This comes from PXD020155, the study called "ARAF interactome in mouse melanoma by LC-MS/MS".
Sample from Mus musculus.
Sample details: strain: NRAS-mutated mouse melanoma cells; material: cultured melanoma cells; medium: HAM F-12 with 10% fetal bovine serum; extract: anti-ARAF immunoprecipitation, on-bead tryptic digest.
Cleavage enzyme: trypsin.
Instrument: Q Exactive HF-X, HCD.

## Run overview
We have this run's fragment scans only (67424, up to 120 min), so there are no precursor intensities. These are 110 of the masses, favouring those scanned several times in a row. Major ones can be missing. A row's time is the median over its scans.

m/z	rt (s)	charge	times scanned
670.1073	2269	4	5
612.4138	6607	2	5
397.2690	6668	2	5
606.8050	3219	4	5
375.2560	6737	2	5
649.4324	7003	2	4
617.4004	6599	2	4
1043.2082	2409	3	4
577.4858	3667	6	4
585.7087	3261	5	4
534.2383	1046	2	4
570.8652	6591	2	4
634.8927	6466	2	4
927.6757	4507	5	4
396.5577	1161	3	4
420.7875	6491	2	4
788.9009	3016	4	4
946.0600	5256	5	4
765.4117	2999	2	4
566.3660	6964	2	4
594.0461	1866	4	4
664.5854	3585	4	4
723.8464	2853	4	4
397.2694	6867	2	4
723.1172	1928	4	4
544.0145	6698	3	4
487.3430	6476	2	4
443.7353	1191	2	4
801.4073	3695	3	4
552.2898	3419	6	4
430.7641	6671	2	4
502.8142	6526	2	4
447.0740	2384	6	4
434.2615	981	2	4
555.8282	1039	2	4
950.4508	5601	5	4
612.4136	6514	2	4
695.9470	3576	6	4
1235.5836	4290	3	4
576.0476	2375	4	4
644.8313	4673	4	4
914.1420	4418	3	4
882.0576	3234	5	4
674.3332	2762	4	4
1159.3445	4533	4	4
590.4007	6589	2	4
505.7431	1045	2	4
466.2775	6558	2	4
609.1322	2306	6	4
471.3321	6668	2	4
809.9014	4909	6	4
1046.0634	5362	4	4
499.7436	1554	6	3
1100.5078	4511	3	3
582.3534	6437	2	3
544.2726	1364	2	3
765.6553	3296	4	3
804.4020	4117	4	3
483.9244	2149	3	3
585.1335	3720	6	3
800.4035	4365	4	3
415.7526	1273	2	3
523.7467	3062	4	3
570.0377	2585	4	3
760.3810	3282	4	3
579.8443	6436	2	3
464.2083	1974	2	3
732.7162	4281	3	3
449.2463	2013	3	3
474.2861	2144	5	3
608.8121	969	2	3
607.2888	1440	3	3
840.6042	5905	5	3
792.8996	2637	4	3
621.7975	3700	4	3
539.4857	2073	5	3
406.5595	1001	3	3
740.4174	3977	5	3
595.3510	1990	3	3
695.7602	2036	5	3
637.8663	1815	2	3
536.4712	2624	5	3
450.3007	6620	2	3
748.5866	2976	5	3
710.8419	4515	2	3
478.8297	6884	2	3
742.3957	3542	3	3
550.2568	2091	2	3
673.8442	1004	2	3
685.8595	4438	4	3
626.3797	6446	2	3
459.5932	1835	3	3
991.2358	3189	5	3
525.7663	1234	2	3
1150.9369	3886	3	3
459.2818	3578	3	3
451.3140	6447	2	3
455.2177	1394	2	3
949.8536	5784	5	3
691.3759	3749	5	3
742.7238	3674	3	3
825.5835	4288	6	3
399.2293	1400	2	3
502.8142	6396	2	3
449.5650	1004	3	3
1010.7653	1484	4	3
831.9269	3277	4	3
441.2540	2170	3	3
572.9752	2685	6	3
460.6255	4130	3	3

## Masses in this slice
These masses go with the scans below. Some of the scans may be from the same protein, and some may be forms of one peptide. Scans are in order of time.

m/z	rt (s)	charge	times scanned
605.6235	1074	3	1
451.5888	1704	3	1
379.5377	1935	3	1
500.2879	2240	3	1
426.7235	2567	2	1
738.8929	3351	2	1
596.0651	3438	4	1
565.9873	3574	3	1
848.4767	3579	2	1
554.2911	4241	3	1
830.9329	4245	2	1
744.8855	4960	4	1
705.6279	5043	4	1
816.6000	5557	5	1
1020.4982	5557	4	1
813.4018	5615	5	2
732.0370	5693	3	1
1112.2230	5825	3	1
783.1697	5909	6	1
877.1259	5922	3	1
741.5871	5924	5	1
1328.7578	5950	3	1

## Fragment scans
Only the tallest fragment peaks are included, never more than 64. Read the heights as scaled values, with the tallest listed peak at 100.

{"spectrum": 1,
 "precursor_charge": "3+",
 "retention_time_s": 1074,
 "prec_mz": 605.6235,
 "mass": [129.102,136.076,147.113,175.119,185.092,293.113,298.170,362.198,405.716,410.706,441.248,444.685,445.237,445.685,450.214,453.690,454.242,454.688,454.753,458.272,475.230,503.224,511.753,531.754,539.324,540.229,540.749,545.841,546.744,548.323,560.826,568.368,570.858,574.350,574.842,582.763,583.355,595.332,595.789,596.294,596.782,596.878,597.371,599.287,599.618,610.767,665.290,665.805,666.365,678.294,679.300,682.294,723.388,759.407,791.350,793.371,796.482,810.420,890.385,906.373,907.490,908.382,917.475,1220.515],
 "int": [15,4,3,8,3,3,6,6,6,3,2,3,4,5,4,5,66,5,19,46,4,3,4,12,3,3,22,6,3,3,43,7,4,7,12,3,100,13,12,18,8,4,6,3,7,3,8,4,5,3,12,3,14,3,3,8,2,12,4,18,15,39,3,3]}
Ion assignments: 175.12: y1 +R, 458.27: y4 +PSV, 595.33: y5 +H, 298.17: y5^2, 666.37: y6 +A, 723.39: y7 +G, 362.20: y7^2, 810.42: y8 +S, 405.72: y8^2, 454.24: y9^2 +P, 511.75: y10^2 +D, 475.23: b5, 793.37: b8 +CSK, 908.38: b9 +D, 503.22: b10^2 +P, 546.74: b11^2 +S, 1220.52: b13 +GA, 610.77: b13^2, 679.30: b14^2 +H, 441.25: y4-NH3, 445.24: y9-H2O^2, 890.39: b9-H2O, 599.62: precursor-H2O^3, 185.09: internal PS
Best hit: SSGRSCSKDPSGAHPSVR
Confidence: 0.99
From: KH domain-containing, RNA-binding, signal transduction-associated protein 1 (Khdrbs1, Q60749)

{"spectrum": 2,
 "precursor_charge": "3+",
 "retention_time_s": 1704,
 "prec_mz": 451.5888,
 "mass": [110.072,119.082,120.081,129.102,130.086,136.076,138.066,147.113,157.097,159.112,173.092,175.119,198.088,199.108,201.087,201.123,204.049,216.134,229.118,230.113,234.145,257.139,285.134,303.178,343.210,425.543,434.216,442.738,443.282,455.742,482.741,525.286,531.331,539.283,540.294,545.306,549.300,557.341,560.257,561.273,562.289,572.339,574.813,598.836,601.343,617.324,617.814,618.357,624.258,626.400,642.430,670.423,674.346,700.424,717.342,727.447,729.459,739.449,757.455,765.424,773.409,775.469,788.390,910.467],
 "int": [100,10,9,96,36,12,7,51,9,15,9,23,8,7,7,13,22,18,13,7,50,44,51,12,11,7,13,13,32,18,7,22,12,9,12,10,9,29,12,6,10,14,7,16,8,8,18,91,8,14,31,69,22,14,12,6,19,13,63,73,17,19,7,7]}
Ion assignments: 175.12: y1 +R, 626.40: y6, 229.12: b2 +DL, 201.12: a2
Best hit: DLVGVENLIAPGR
Confidence: 0.90
From: FERM, ARHGEF and pleckstrin domain-containing protein 2 (Farp2, Q91VS8)

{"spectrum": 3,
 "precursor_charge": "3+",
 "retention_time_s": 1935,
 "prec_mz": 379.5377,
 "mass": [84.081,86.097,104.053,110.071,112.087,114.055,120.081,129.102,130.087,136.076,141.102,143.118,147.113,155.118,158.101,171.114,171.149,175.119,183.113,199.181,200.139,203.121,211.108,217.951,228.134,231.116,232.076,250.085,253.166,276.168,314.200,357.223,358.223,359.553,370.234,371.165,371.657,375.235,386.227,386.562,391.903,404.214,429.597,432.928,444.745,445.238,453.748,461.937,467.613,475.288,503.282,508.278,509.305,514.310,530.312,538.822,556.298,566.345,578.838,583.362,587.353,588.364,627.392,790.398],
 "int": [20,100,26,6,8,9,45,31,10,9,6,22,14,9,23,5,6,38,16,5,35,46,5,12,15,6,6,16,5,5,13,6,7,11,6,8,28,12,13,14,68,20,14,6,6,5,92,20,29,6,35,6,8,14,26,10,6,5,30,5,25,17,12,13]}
Ion assignments: 175.12: y1 +R, 404.21: y7^2, 453.75: y8^2 +V, 503.28: y9^2 +V, 231.12: b2 +MV, 556.30: y5-NH3, 790.40: y7-NH3, 444.75: y8-H2O^2, 445.24: y8-NH3^2, 203.12: a2, 104.05: immonium M, 112.09: immonium R-NH3, 120.08: immonium F
Best hit: MVVSFNRGAR
Confidence: 0.90
From: Ras GTPase-activating-like protein IQGAP1 (Iqgap1, Q9JKF1) (or a close relative)

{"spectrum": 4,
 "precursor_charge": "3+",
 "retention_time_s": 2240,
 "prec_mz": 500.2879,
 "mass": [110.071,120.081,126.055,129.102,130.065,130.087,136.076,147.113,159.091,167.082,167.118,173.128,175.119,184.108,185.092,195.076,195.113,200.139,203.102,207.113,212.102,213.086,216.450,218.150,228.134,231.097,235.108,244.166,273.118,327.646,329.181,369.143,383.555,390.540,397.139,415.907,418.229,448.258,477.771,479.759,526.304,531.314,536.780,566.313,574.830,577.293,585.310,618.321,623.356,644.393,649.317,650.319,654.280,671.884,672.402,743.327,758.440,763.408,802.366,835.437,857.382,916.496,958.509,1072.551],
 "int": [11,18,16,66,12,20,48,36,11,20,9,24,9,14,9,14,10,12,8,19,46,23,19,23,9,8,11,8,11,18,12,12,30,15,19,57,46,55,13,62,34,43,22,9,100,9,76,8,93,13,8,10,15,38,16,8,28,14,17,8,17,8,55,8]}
Ion assignments: 175.12: y1 +R, 526.30: y10^2, 574.83: y11^2 +P, 623.36: y12^2 +P, 415.91: y12^3, 671.88: y13^2 +P, 448.26: b5, 566.31: y11-NH3^2, 129.10: a2
Best hit: GVPPPPTVRGAPTPR
Confidence: 0.90
From: KH domain-containing, RNA-binding, signal transduction-associated protein 1 (Khdrbs1, Q60749)

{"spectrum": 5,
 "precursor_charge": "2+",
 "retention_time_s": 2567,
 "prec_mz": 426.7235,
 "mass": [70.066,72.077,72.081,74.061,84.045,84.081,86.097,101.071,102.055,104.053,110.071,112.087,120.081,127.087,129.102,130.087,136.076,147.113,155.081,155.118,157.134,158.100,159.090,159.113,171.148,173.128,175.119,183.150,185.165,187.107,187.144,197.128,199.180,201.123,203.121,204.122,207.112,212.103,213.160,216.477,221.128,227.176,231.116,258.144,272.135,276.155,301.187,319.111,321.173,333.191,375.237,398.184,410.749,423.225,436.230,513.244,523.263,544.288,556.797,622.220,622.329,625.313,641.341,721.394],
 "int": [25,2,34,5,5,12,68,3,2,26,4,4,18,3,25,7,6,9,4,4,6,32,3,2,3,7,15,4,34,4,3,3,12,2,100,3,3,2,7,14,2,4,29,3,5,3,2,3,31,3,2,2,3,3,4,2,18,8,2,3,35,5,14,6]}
Ion assignments: 175.12: y1 +R, 436.23: y3 +FN, 523.26: y4 +S, 622.33: y5 +V, 721.39: y6 +V, 231.12: b2 +MV, 272.14: y2-NH3, 203.12: a2, 159.11: internal VS-CO, 187.11: internal VS, 72.08: immonium V, 104.05: immonium M, 112.09: immonium R-NH3, 120.08: immonium F, 204.12: a2 isotope
Best hit: MVVSFNR
Confidence: 0.99
From: Ras GTPase-activating-like protein IQGAP1 (Iqgap1, Q9JKF1) (or a close relative)

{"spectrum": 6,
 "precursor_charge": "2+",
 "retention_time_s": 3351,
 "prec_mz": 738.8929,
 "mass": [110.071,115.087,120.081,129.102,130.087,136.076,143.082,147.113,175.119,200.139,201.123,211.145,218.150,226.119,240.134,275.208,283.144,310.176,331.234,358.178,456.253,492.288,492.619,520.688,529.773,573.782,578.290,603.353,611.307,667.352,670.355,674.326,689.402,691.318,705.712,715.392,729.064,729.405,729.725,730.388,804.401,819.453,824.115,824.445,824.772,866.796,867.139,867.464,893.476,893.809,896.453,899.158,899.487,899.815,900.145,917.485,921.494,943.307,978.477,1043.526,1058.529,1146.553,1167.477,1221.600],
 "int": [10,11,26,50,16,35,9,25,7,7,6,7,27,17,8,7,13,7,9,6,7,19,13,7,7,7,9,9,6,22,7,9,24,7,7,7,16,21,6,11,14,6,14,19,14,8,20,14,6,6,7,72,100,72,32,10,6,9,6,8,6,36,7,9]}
Ion assignments: 147.11: y1 +K, 218.15: y2 +A, 331.23: y3 +I, 691.32: b5, 804.40: b6 +L, 917.49: b7 +I, 1146.55: b9 +ND, 573.78: b9^2, 129.10: y1-H2O, 130.09: y1-NH3, 200.14: y2-H2O, 201.12: y2-NH3, 730.39: precursor-NH3^2, 136.08: immonium Y
Best hit: NRYQELINDIAK
Confidence: 0.99
From: Ras GTPase-activating-like protein IQGAP1 (Iqgap1, Q9JKF1)

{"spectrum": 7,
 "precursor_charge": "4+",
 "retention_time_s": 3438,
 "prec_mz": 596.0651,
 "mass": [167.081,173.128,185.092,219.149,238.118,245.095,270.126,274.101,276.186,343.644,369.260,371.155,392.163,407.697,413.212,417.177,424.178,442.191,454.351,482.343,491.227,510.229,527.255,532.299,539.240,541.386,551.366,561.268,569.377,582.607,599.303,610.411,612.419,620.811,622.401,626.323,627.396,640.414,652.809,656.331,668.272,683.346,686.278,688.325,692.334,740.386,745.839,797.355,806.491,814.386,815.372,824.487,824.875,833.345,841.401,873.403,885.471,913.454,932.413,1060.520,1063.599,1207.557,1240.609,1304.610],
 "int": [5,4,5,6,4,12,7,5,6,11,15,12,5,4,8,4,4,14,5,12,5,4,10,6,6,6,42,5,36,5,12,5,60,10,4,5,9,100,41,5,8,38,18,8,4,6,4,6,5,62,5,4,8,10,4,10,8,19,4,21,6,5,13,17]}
Ion assignments: no assignments
Best hit: none found

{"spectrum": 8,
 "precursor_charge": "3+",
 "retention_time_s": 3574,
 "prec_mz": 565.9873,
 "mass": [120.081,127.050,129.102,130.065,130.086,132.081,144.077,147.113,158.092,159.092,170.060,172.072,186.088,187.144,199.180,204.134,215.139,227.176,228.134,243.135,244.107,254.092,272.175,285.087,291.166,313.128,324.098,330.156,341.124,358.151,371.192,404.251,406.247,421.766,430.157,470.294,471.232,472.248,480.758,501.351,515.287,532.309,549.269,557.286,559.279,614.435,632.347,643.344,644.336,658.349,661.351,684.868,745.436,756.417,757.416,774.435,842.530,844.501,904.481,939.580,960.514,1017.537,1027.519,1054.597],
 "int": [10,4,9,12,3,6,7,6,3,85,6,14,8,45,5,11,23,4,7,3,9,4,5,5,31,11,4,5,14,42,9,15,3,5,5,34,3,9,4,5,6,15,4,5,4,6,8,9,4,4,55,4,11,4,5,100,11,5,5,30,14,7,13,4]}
Ion assignments: 147.11: y1 +K, 501.35: y4 +VVR, 614.44: y5 +I, 842.53: y7 +PM, 421.77: y7^2, 939.58: y8 +P, 470.29: y8^2, 1054.60: y9 +D, 684.87: y12^2 +NAE, 215.14: b2 +TL, 129.10: y1-H2O, 130.09: y1-NH3, 187.14: a2, 430.16: internal NAED
Best hit: TLINAEDPPMIVVRK
Confidence: 0.99
From: Ras GTPase-activating-like protein IQGAP1 (Iqgap1, Q9JKF1)
Probably co-isolated: NGWLEQISGK/2 at m/z 566.29, with 172.07: b2, 204.13: y2, 291.17: y3, 358.15: b3, 404.25: y4, 471.23: b4, 532.31: y5, 661.35: y6, 774.44: y7, 960.51: y8, 1017.54: y9

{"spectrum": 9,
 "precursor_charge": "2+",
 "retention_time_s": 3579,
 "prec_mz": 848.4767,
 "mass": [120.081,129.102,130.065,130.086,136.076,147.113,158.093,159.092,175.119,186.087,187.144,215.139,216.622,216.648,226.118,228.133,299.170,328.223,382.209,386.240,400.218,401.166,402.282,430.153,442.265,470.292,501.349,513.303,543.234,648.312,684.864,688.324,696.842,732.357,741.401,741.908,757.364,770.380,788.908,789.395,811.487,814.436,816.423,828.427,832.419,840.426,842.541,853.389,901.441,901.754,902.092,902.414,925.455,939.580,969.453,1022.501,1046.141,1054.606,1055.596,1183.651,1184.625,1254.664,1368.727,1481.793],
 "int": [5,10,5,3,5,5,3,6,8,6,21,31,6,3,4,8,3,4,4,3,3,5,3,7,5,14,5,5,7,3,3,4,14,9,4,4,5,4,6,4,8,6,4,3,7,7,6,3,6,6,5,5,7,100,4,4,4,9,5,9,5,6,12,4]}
The same neutral mass as scan 8, at another charge and at about the same time. The peaks in common include scan 8's b2, y1, y4, y8, y8^2, y9 and y12^2.
Ion assignments: 147.11: y1 +K, 402.28: y3 +VR, 501.35: y4 +V, 939.58: y8, 470.29: y8^2, 1054.61: y9 +D, 1183.65: y10 +E, 1368.73: y12 +NA, 684.86: y12^2, 741.40: y13^2 +I, 215.14: b2 +TL, 328.22: b3 +I, 442.27: b4 +N, 513.30: b5 +A, 757.36: b7 +ED, 129.10: y1-H2O, 130.09: y1-NH3, 187.14: a2, 158.09: internal NA-CO, 186.09: internal NA, 228.13: internal IN, 299.17: internal INA, 430.15: internal NAED, 741.91: y13^2 isotope
Best hit: TLINAEDPPMIVVRK
Confidence: 0.99
From: Ras GTPase-activating-like protein IQGAP1 (Iqgap1, Q9JKF1)

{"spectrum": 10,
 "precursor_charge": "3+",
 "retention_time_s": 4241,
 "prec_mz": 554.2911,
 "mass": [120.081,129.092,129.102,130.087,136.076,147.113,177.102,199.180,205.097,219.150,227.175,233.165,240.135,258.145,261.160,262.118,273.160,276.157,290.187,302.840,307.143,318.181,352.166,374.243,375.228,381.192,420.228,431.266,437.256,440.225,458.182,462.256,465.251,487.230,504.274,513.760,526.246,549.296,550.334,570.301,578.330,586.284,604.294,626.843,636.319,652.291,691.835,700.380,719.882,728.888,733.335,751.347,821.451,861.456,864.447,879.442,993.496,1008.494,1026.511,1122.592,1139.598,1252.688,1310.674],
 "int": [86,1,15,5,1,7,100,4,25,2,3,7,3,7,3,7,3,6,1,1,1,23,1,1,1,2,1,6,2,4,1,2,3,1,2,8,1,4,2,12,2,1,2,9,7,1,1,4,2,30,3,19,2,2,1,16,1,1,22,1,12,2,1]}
Ion assignments: 147.11: y1 +K, 276.16: y2 +E, 375.23: y3 +V, 462.26: y4 +S, 636.32: y6 +SS, 751.35: y7 +D, 879.44: y8 +K, 440.23: y8^2, 1026.51: y9 +F, 513.76: y9^2, 1139.60: y10 +L, 570.30: y10^2, 1252.69: y11 +I, 626.84: y11^2, 700.38: y12^2 +F, 728.89: y13^2 +G, 205.10: b2 +GF, 262.12: b3 +G, 129.10: y1-H2O, 130.09: y1-NH3, 258.15: y2-H2O, 733.34: y7-H2O, 1008.49: y9-H2O, 719.88: y13-H2O^2, 504.27: b9-H2O^2, 177.10: a2, 199.18: internal IL-CO, 227.18: internal IL, 233.17: internal FI-CO, 261.16: internal FI, 318.18: internal GFI, 352.17: internal FGF, 374.24: internal FIL, 431.27: internal GFIL, 465.25: internal FGFI, 120.08: immonium F
Best hit: GFGFILFKDSSSVEK
Confidence: 0.99
From: Heterogeneous nuclear ribonucleoprotein A/B (Hnrnpab, Q99020)

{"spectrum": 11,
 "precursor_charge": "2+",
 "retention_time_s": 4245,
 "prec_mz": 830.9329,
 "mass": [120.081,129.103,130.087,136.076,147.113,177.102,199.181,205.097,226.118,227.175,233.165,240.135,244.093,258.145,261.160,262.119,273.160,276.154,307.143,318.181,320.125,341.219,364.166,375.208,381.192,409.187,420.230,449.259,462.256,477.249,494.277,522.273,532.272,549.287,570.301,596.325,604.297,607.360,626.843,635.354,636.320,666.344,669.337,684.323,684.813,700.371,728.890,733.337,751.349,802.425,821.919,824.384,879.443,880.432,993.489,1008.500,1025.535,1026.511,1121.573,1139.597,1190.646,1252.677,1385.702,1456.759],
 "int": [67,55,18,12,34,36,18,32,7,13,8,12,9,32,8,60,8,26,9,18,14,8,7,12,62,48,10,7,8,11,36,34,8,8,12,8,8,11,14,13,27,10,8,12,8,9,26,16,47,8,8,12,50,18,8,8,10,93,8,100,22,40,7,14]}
The same neutral mass as scan 10, in a different charge state and at about the same time. The peaks in common include scan 10's y8, y9, y10, y10^2, y11, y11^2, y12^2 and y13^2.
Ion assignments: 147.11: y1 +K, 276.15: y2 +E, 462.26: y4 +SV, 549.29: y5 +S, 636.32: y6 +S, 751.35: y7 +D, 879.44: y8 +K, 1026.51: y9 +F, 1139.60: y10 +L, 570.30: y10^2, 1252.68: y11 +I, 626.84: y11^2, 700.37: y12^2 +F, 1456.76: y13 +G, 728.89: y13^2, 802.43: y14^2 +F, 205.10: b2 +GF, 262.12: b3 +G, 409.19: b4 +F, 522.27: b5 +I, 635.35: b6 +L, 1025.54: b9 +FKD, 1385.70: b13, 129.10: y1-H2O, 130.09: y1-NH3, 258.15: y2-H2O, 733.34: y7-H2O, 1121.57: y10-H2O, 177.10: a2, 381.19: a4, 494.28: a5, 607.36: a6, 821.92: precursor-H2O^2, 199.18: internal IL-CO, 227.18: internal IL, 233.17: internal FI-CO, 261.16: internal FI, 318.18: internal GFI, 120.08: immonium F
Best hit: GFGFILFKDSSSVEK
Confidence: 0.99
From: Heterogeneous nuclear ribonucleoprotein A/B (Hnrnpab, Q99020)

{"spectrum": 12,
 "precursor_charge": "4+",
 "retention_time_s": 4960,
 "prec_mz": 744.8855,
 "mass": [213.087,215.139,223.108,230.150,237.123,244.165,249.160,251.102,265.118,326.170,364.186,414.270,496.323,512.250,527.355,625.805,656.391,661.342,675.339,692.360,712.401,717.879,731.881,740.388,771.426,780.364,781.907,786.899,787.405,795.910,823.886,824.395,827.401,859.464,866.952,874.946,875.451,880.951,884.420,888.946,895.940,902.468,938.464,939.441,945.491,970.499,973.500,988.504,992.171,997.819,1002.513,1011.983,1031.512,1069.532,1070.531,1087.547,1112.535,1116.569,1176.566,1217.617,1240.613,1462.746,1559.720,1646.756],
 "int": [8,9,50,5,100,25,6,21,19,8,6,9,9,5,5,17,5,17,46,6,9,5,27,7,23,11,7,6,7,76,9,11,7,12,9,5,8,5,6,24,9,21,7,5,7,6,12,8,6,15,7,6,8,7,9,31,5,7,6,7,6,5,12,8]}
Ion assignments: 244.17: y2 +PK, 414.27: y4 +GL, 527.36: y5 +I, 656.39: y6 +E, 771.43: y7 +D, 902.47: y8 +M, 973.50: y9 +A, 1087.55: y10 +N, 625.81: b11^2, 675.34: b12^2 +V, 1462.75: b13 +I, 731.88: b13^2, 795.91: b14^2 +Q, 888.95: b15^2 +W, 945.49: b16^2 +L, 1002.51: b17^2 +N, 692.36: b18^3 +A, 1069.53: y10-H2O, 1240.61: y21-NH3^2, 786.90: b14-H2O^2, 787.41: b14-NH3^2, 740.39: precursor-H2O^4, 1070.53: y10-H2O isotope
Best hit: ATGLHFRHTDNVIQWLNAMDEIGLPK
Confidence: 0.99
From: Ras GTPase-activating-like protein IQGAP1 (Iqgap1, Q9JKF1)

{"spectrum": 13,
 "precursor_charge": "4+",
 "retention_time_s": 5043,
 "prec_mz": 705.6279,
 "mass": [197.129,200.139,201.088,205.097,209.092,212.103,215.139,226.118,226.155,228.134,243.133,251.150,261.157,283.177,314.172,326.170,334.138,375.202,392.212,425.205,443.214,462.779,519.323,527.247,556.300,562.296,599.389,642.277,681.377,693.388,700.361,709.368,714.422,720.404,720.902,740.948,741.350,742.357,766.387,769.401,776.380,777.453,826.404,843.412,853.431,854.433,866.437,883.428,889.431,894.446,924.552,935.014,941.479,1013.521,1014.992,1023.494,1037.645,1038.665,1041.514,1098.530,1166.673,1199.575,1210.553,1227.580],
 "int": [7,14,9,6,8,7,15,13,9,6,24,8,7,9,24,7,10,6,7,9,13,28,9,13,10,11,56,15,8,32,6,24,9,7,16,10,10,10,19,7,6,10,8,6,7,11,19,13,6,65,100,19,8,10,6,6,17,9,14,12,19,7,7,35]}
Ion assignments: 261.16: y2 +NK, 599.39: y5 +PKL, 714.42: y6 +D, 924.55: y8 +PI, 462.78: y8^2, 1037.65: y9 +L, 519.32: y9^2, 1166.67: y10 +E, 562.30: b4, 709.37: b5 +F, 766.39: b6 +G, 894.45: b7 +Q, 1041.51: b8 +F, 1098.53: b9 +G, 1227.58: b10 +E, 1023.49: b8-H2O, 1210.55: b10-NH3, 883.43: b15-NH3^2, 681.38: a5, 1013.52: a8, 200.14: internal LN-CO, 201.09: internal EA, 205.10: internal FG, 215.14: internal EI-CO, 226.16: internal PK, 228.13: internal LN, 243.13: internal EI, 314.17: internal IEA, 326.17: internal PID, 334.14: internal FGE, 443.21: internal EIEA
Best hit: IREYFGQFGEIEAIELPIDPKLNK
Confidence: 0.99
From: Heterogeneous nuclear ribonucleoprotein A/B (Hnrnpab, Q99020)

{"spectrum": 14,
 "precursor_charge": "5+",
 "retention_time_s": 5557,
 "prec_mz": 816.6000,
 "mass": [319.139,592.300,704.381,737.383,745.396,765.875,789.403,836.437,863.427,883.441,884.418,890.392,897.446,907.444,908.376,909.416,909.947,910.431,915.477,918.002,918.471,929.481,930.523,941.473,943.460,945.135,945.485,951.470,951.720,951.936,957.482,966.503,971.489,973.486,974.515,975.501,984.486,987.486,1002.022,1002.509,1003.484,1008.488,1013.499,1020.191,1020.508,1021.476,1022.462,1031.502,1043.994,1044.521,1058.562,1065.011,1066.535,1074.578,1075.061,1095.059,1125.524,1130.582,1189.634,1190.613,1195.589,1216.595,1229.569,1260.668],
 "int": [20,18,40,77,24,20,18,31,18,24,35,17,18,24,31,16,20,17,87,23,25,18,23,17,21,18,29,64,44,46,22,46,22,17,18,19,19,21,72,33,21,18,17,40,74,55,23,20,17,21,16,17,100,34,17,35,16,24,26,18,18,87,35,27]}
Ion assignments: 704.38: y6, 1189.63: y10, 1260.67: y11 +A, 915.48: y16^2, 1130.58: y20^2, 863.43: y23^3 +AEK, 1020.19: y27^3, 908.38: b7, 1021.48: b8 +L, 910.43: b15^2, 1125.52: b19^2, 1020.51: y18-H2O^2, 1229.57: b10-H2O
Best hit: M(+15.99)EPENKYLPELMAEKDSLDPSFTHAMQLLSVEIEK
Confidence: 0.60
Runners-up: something unlisted, 0.40
From: KH domain-containing, RNA-binding, signal transduction-associated protein 1 (Khdrbs1, Q60749), if the peptide is right

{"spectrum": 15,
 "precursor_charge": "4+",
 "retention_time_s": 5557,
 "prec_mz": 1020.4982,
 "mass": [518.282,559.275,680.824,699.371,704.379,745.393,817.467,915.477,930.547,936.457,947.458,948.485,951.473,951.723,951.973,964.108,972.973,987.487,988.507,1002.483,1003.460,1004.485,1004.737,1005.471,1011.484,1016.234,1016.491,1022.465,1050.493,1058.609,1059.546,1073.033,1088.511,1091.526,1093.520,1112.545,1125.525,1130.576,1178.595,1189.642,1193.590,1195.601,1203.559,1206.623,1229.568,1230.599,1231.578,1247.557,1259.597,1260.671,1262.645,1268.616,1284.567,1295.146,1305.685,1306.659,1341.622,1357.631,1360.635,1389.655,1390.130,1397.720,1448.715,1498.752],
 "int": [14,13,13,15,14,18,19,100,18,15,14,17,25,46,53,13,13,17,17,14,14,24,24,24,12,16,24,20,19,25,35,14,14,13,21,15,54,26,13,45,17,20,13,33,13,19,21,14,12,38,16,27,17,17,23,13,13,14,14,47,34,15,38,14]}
Ion assignments: 518.28: y4, 704.38: y6 +SV, 817.47: y7 +L, 930.55: y8 +L, 1058.61: y9 +Q, 1189.64: y10 +M, 1260.67: y11 +A, 1397.72: y12 +H, 699.37: y12^2, 915.48: y16^2, 972.97: y17^2 +D, 1073.03: y19^2 +SL, 1130.58: y20^2 +D, 951.47: y33^4, 1247.56: b10, 1360.64: b11 +L, 680.82: b11^2, 1125.53: b19^2, 1341.62: b23^2, 964.11: b25^3 +HA, 1050.49: b27^3 +MQ, 1268.62: b33^3, 1003.46: b8-H2O, 1229.57: b10-H2O, 1016.23: precursor-NH3^4, 951.72: y33^4 isotope, 951.97: y33^4 2nd isotope, 1016.49: precursor-NH3^4 isotope
Best hit: M(+15.99)EPENKYLPELMAEKDSLDPSFTHAMQLLSVEIEK
Confidence: 0.85
Runners-up: something unlisted, 0.15
From: KH domain-containing, RNA-binding, signal transduction-associated protein 1 (Khdrbs1, Q60749)

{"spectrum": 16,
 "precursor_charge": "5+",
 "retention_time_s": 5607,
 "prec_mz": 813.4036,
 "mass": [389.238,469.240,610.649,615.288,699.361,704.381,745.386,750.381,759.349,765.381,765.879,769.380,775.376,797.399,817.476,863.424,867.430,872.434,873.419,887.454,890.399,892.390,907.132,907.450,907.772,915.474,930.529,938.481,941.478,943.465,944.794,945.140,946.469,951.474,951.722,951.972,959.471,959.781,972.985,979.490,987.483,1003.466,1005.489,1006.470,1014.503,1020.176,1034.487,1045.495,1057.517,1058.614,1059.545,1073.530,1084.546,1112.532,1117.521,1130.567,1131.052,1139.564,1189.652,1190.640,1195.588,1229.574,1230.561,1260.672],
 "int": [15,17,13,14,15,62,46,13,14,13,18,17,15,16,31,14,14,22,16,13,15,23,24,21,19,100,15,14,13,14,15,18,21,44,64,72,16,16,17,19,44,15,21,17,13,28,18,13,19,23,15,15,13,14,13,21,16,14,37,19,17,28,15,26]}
Compared with scan 15, the neutral mass is about 15.98 Da lighter. The peaks in common include scan 15's y6, y7, y9, y10, y11, y16^2, y17^2 and y20^2. Shifted by that mass, divided by the ion's charge: scan 15's b19^2 to 1117.52.
Ion assignments: 389.24: y3 +IEK, 704.38: y6 +SVE, 817.48: y7 +L, 1058.61: y9 +QL, 1189.65: y10 +M, 1260.67: y11 +A, 915.47: y16^2, 610.65: y16^3, 972.99: y17^2 +D, 1130.57: y20^2 +DSL, 863.42: y23^3 +AEK, 907.13: y24^3 +M, 944.79: y25^3 +L, 1020.18: y27^3 +PE, 892.39: b7, 1005.49: b8 +L, 1003.47: b17^2, 1117.52: b19^2 +LD, 469.24: internal PENK, 745.39: internal PENKYL
Best hit: MEPENKYLPELMAEKDSLDPSFTHAMQLLSVEIEK
Confidence: 0.90
From: KH domain-containing, RNA-binding, signal transduction-associated protein 1 (Khdrbs1, Q60749)

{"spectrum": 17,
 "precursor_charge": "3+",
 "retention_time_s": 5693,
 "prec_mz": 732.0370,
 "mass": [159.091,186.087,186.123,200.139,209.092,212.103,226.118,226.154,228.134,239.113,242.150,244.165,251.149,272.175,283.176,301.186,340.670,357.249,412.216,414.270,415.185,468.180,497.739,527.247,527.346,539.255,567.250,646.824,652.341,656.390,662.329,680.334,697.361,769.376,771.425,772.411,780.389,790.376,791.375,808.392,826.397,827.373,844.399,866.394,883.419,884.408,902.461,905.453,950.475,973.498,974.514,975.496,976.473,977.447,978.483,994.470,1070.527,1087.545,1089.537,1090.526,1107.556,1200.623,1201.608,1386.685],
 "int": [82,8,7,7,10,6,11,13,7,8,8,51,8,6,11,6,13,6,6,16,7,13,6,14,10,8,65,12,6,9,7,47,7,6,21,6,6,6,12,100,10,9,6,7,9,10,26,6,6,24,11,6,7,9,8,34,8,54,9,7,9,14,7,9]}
Compared with scan 12, this peptide measures about 782.42 Da lighter. Shared peaks include that scan's y2, y4, y6, y7, y8, y9 and y10. Shifted by that mass, divided by the ion's charge: that scan's b13 to 680.33 (b6 here), b13^2 to 340.67 (b6^2 here), b15^2 to 497.74 (b8^2 here).
Ion assignments: 244.17: y2 +PK, 357.25: y3 +L, 414.27: y4 +G, 656.39: y6 +EI, 771.43: y7 +D, 902.46: y8 +M, 973.50: y9 +A, 1087.55: y10 +N, 1200.62: y11 +L, 978.48: y17^2, 239.11: b2 +HT, 468.18: b4 +DN, 567.25: b5 +V, 680.33: b6 +I, 340.67: b6^2, 808.39: b7 +Q, 994.47: b8 +W, 497.74: b8^2, 1107.56: b9 +L, 646.82: b11^2 +NA, 226.15: y2-H2O, 662.33: b6-H2O, 790.38: b7-H2O, 977.45: b8-NH3, 1089.54: b9-H2O, 1090.53: b9-NH3, 539.26: a5, 652.34: a6, 186.09: internal NA, 200.14: internal LN-CO, 228.13: internal LN, 242.15: internal IQ, 159.09: immonium W
Best hit: HTDNVIQWLNAMDEIGLPK
Confidence: 0.99
From: Ras GTPase-activating-like protein IQGAP1 (Iqgap1, Q9JKF1)

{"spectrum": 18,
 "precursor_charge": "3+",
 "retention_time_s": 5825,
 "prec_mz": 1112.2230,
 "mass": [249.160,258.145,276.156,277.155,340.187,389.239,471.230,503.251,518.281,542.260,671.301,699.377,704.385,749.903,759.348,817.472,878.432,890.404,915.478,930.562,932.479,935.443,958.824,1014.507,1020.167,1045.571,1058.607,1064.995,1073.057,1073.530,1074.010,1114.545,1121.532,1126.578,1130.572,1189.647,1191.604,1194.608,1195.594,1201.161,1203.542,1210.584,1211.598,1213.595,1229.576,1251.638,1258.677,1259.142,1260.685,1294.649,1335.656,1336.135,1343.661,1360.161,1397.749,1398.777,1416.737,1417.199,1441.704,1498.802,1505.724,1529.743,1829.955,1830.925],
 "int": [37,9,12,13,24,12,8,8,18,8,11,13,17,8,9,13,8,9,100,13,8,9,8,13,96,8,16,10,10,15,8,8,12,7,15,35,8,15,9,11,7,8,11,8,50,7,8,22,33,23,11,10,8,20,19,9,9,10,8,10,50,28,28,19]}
Compared with scan 16, the neutral mass is about 728.33 Da lighter. Recurring here: that scan's y3, y6, y7, y9, y10, y11, y16^2 and y20^2. Moved by the same mass: that scan's b8 to 277.16 (b2 here).
Ion assignments: 276.16: y2 +EK, 389.24: y3 +I, 518.28: y4 +E, 704.39: y6 +SV, 817.47: y7 +L, 930.56: y8 +L, 1058.61: y9 +Q, 1189.65: y10 +M, 1260.69: y11 +A, 1397.75: y12 +H, 699.38: y12^2, 1498.80: y13 +T, 749.90: y13^2, 1829.96: y16 +PSF, 915.48: y16^2, 1073.06: y19^2 +SLD, 1130.57: y20^2 +D, 1194.61: y21^2 +K, 1259.14: y22^2 +E, 1294.65: y23^2 +A, 1360.16: y24^2 +M, 1416.74: y25^2 +L, 1529.74: y27^2 +PE, 277.16: b2 +YL, 503.25: b4 +PE, 1505.72: b13, 1073.53: b19^2, 258.15: y2-H2O, 1065.00: b19-NH3^2, 249.16: a2, 340.19: internal LPE, 471.23: internal PELM
Best hit: YLPELMAEKDSLDPSFTHAMQLLSVEIEK
Confidence: 0.99
From: KH domain-containing, RNA-binding, signal transduction-associated protein 1 (Khdrbs1, Q60749)

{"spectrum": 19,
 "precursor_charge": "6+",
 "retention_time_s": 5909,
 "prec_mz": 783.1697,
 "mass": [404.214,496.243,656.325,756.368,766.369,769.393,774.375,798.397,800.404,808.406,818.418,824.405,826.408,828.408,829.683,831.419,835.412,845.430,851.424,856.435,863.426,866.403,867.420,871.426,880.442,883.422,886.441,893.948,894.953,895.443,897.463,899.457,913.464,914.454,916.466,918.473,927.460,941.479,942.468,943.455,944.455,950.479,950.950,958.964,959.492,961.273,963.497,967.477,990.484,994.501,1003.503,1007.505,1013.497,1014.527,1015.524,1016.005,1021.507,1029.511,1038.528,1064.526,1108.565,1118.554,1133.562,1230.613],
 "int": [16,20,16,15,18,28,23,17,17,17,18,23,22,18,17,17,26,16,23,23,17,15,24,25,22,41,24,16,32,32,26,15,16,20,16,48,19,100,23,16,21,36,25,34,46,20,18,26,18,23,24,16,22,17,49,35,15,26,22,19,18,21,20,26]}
Ion assignments: no assignments
Best hit: no confident match

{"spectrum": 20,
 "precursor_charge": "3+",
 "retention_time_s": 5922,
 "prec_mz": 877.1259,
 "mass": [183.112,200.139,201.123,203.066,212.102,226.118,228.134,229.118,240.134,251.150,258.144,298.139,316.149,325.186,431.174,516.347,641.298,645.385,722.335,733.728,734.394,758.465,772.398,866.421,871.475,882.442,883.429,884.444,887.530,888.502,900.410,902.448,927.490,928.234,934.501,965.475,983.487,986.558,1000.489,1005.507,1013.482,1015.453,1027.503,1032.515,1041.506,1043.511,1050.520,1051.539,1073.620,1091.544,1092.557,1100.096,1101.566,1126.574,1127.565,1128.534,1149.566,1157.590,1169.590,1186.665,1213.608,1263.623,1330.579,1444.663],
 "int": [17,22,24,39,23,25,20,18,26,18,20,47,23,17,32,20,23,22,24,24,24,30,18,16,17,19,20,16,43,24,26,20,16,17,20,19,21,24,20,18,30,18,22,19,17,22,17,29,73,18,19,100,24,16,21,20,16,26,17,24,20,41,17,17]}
Ion assignments: 516.35: y4, 645.39: y5 +E, 758.47: y6 +I, 887.53: y7 +E, 1073.62: y9 +SV, 934.50: y16^2, 1100.10: y19^2 +PSF, 1157.59: y20^2 +D, 203.07: b2 +DS, 316.15: b3 +L, 431.17: b4 +D, 1330.58: b12, 722.34: b13^2 +L, 258.14: y2-NH3, 298.14: b3-H2O, 1169.59: b21-NH3^2, 641.30: internal PSFTHA
Best hit: DSLDPSFTHAMQLLSVEIEKIQK
Confidence: 0.99
From: KH domain-containing, RNA-binding, signal transduction-associated protein 1 (Khdrbs1, Q60749)

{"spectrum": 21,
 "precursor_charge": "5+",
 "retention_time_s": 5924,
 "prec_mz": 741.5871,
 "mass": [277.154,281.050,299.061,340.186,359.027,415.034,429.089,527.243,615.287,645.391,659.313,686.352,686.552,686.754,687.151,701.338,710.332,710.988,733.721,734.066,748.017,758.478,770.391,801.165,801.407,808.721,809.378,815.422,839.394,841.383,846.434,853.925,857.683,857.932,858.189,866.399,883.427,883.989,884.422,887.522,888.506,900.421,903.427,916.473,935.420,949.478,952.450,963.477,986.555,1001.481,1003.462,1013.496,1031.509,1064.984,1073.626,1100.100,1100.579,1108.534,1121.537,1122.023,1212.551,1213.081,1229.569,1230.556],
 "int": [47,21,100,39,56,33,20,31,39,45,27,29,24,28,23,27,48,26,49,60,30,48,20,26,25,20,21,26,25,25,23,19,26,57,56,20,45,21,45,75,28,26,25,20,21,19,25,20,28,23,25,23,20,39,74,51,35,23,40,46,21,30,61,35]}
Against scan 18, the neutral mass is about 369.25 Da heavier. Shared peaks include that scan's b2. Shifted by that mass, divided by the ion's charge: that scan's y3 to 758.48 (y6 here), y4 to 887.52 (y7 here), y6 to 1073.63 (y9 here), y12^2 to 883.99 (y15^2 here), y16^2 to 1100.10 (y19^2 here).
Ion assignments: 645.39: y5, 758.48: y6 +I, 887.52: y7 +E, 1073.63: y9 +SV, 883.99: y15^2, 1100.10: y19^2, 733.72: y19^3, 686.35: y30^5, 277.15: b2 +YL, 1064.98: b19-NH3^2, 340.19: internal LPE, 686.55: y30^5 isotope, 686.75: y30^5 2nd isotope
Best hit: YLPELMAEKDSLDPSFTHAMQLLSVEIEKIQK
Confidence: 0.60
Runners-up: something unlisted, 0.40
From: KH domain-containing, RNA-binding, signal transduction-associated protein 1 (Khdrbs1, Q60749), if the peptide is right

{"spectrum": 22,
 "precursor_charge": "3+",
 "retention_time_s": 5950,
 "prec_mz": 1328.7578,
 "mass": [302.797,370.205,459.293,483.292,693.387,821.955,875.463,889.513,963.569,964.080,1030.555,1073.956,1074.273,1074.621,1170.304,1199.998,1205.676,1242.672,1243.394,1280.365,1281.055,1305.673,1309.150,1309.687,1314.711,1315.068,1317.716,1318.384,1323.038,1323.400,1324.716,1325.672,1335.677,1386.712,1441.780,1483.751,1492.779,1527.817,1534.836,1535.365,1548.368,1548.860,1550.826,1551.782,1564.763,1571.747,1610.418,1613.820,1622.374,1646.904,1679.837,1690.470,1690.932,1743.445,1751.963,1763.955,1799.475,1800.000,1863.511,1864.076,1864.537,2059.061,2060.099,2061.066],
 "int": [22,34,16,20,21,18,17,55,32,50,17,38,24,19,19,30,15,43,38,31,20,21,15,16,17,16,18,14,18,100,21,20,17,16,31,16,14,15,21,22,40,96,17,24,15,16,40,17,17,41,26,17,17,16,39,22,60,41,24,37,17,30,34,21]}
Ion assignments: 459.29: y4, 693.39: y6 +SF, 889.51: y8 +PV, 963.57: y17^2, 1205.68: y32^3, 370.21: b3 +LQQ, 483.29: b4 +L, 2059.06: b18, 1548.37: b27^2, 1799.48: y32-NH3^2, 1863.51: y33-NH3^2, 1548.86: b14-NH3
Best hit: LQQLPADFGRLVNLQHLDLLNNRLVTLPVSFAQLK
Confidence: 0.60
Runners-up: something unlisted, 0.40
From: Leucine-rich repeat-containing protein 59 (Lrrc59, Q922Q8), if the peptide is right

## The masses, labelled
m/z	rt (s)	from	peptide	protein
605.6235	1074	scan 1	SSGRSCSKDPSGAHPSVR	Khdrbs1
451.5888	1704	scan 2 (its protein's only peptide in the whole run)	DLVGVENLIAPGR	Farp2 (rests on one peptide)
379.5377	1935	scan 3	MVVSFNRGAR	Iqgap1 (or a close relative)
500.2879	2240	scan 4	GVPPPPTVRGAPTPR	Khdrbs1
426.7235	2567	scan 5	MVVSFNR	Iqgap1 (or a close relative)
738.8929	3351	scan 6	NRYQELINDIAK	Iqgap1
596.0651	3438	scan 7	no label	-
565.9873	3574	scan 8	TLINAEDPPMIVVRK	Iqgap1
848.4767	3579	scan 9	TLINAEDPPMIVVRK	Iqgap1
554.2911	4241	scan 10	GFGFILFKDSSSVEK	Hnrnpab
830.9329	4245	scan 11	GFGFILFKDSSSVEK	Hnrnpab
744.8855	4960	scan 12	ATGLHFRHTDNVIQWLNAMDEIGLPK	Iqgap1
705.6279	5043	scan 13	IREYFGQFGEIEAIELPIDPKLNK	Hnrnpab
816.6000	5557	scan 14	M(+15.99)EPENKYLPELMAEKDSLDPSFTHAMQLLSVEIEK (uncertain)	Khdrbs1, if the peptide is right
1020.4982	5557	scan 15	M(+15.99)EPENKYLPELMAEKDSLDPSFTHAMQLLSVEIEK	Khdrbs1
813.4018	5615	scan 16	MEPENKYLPELMAEKDSLDPSFTHAMQLLSVEIEK	Khdrbs1
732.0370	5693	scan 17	HTDNVIQWLNAMDEIGLPK	Iqgap1
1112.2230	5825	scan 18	YLPELMAEKDSLDPSFTHAMQLLSVEIEK	Khdrbs1
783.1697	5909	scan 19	no label	-
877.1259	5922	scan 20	DSLDPSFTHAMQLLSVEIEKIQK	Khdrbs1
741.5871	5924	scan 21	YLPELMAEKDSLDPSFTHAMQLLSVEIEKIQK (uncertain)	Khdrbs1, if the peptide is right
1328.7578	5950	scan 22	LQQLPADFGRLVNLQHLDLLNNRLVTLPVSFAQLK (uncertain)	Lrrc59, if the peptide is right

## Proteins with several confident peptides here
- Scans 1, 4, 15, 16, 18 and 20: 5 peptides of KH domain-containing, RNA-binding, signal transduction-associated protein 1 (Khdrbs1, Q60749). These scans cover residues 14-31, 97-134 and 332-346 of its 443 residues. Scans 14 and 21 may belong here too.
- Scans 3, 5, 6, 8, 9, 12 and 17: 6 peptides of Ras GTPase-activating-like protein IQGAP1 (Iqgap1, Q9JKF1). These scans cover residues 105-130, 857-871, 1054-1063 and 1476-1487 of its 1657 residues. 2 of the peptides could also come from a close relative.
- Scans 10, 11 and 13: 2 peptides of Heterogeneous nuclear ribonucleoprotein A/B (Hnrnpab, Q99020). These scans cover residues 117-131 and 175-198 of its 285 residues.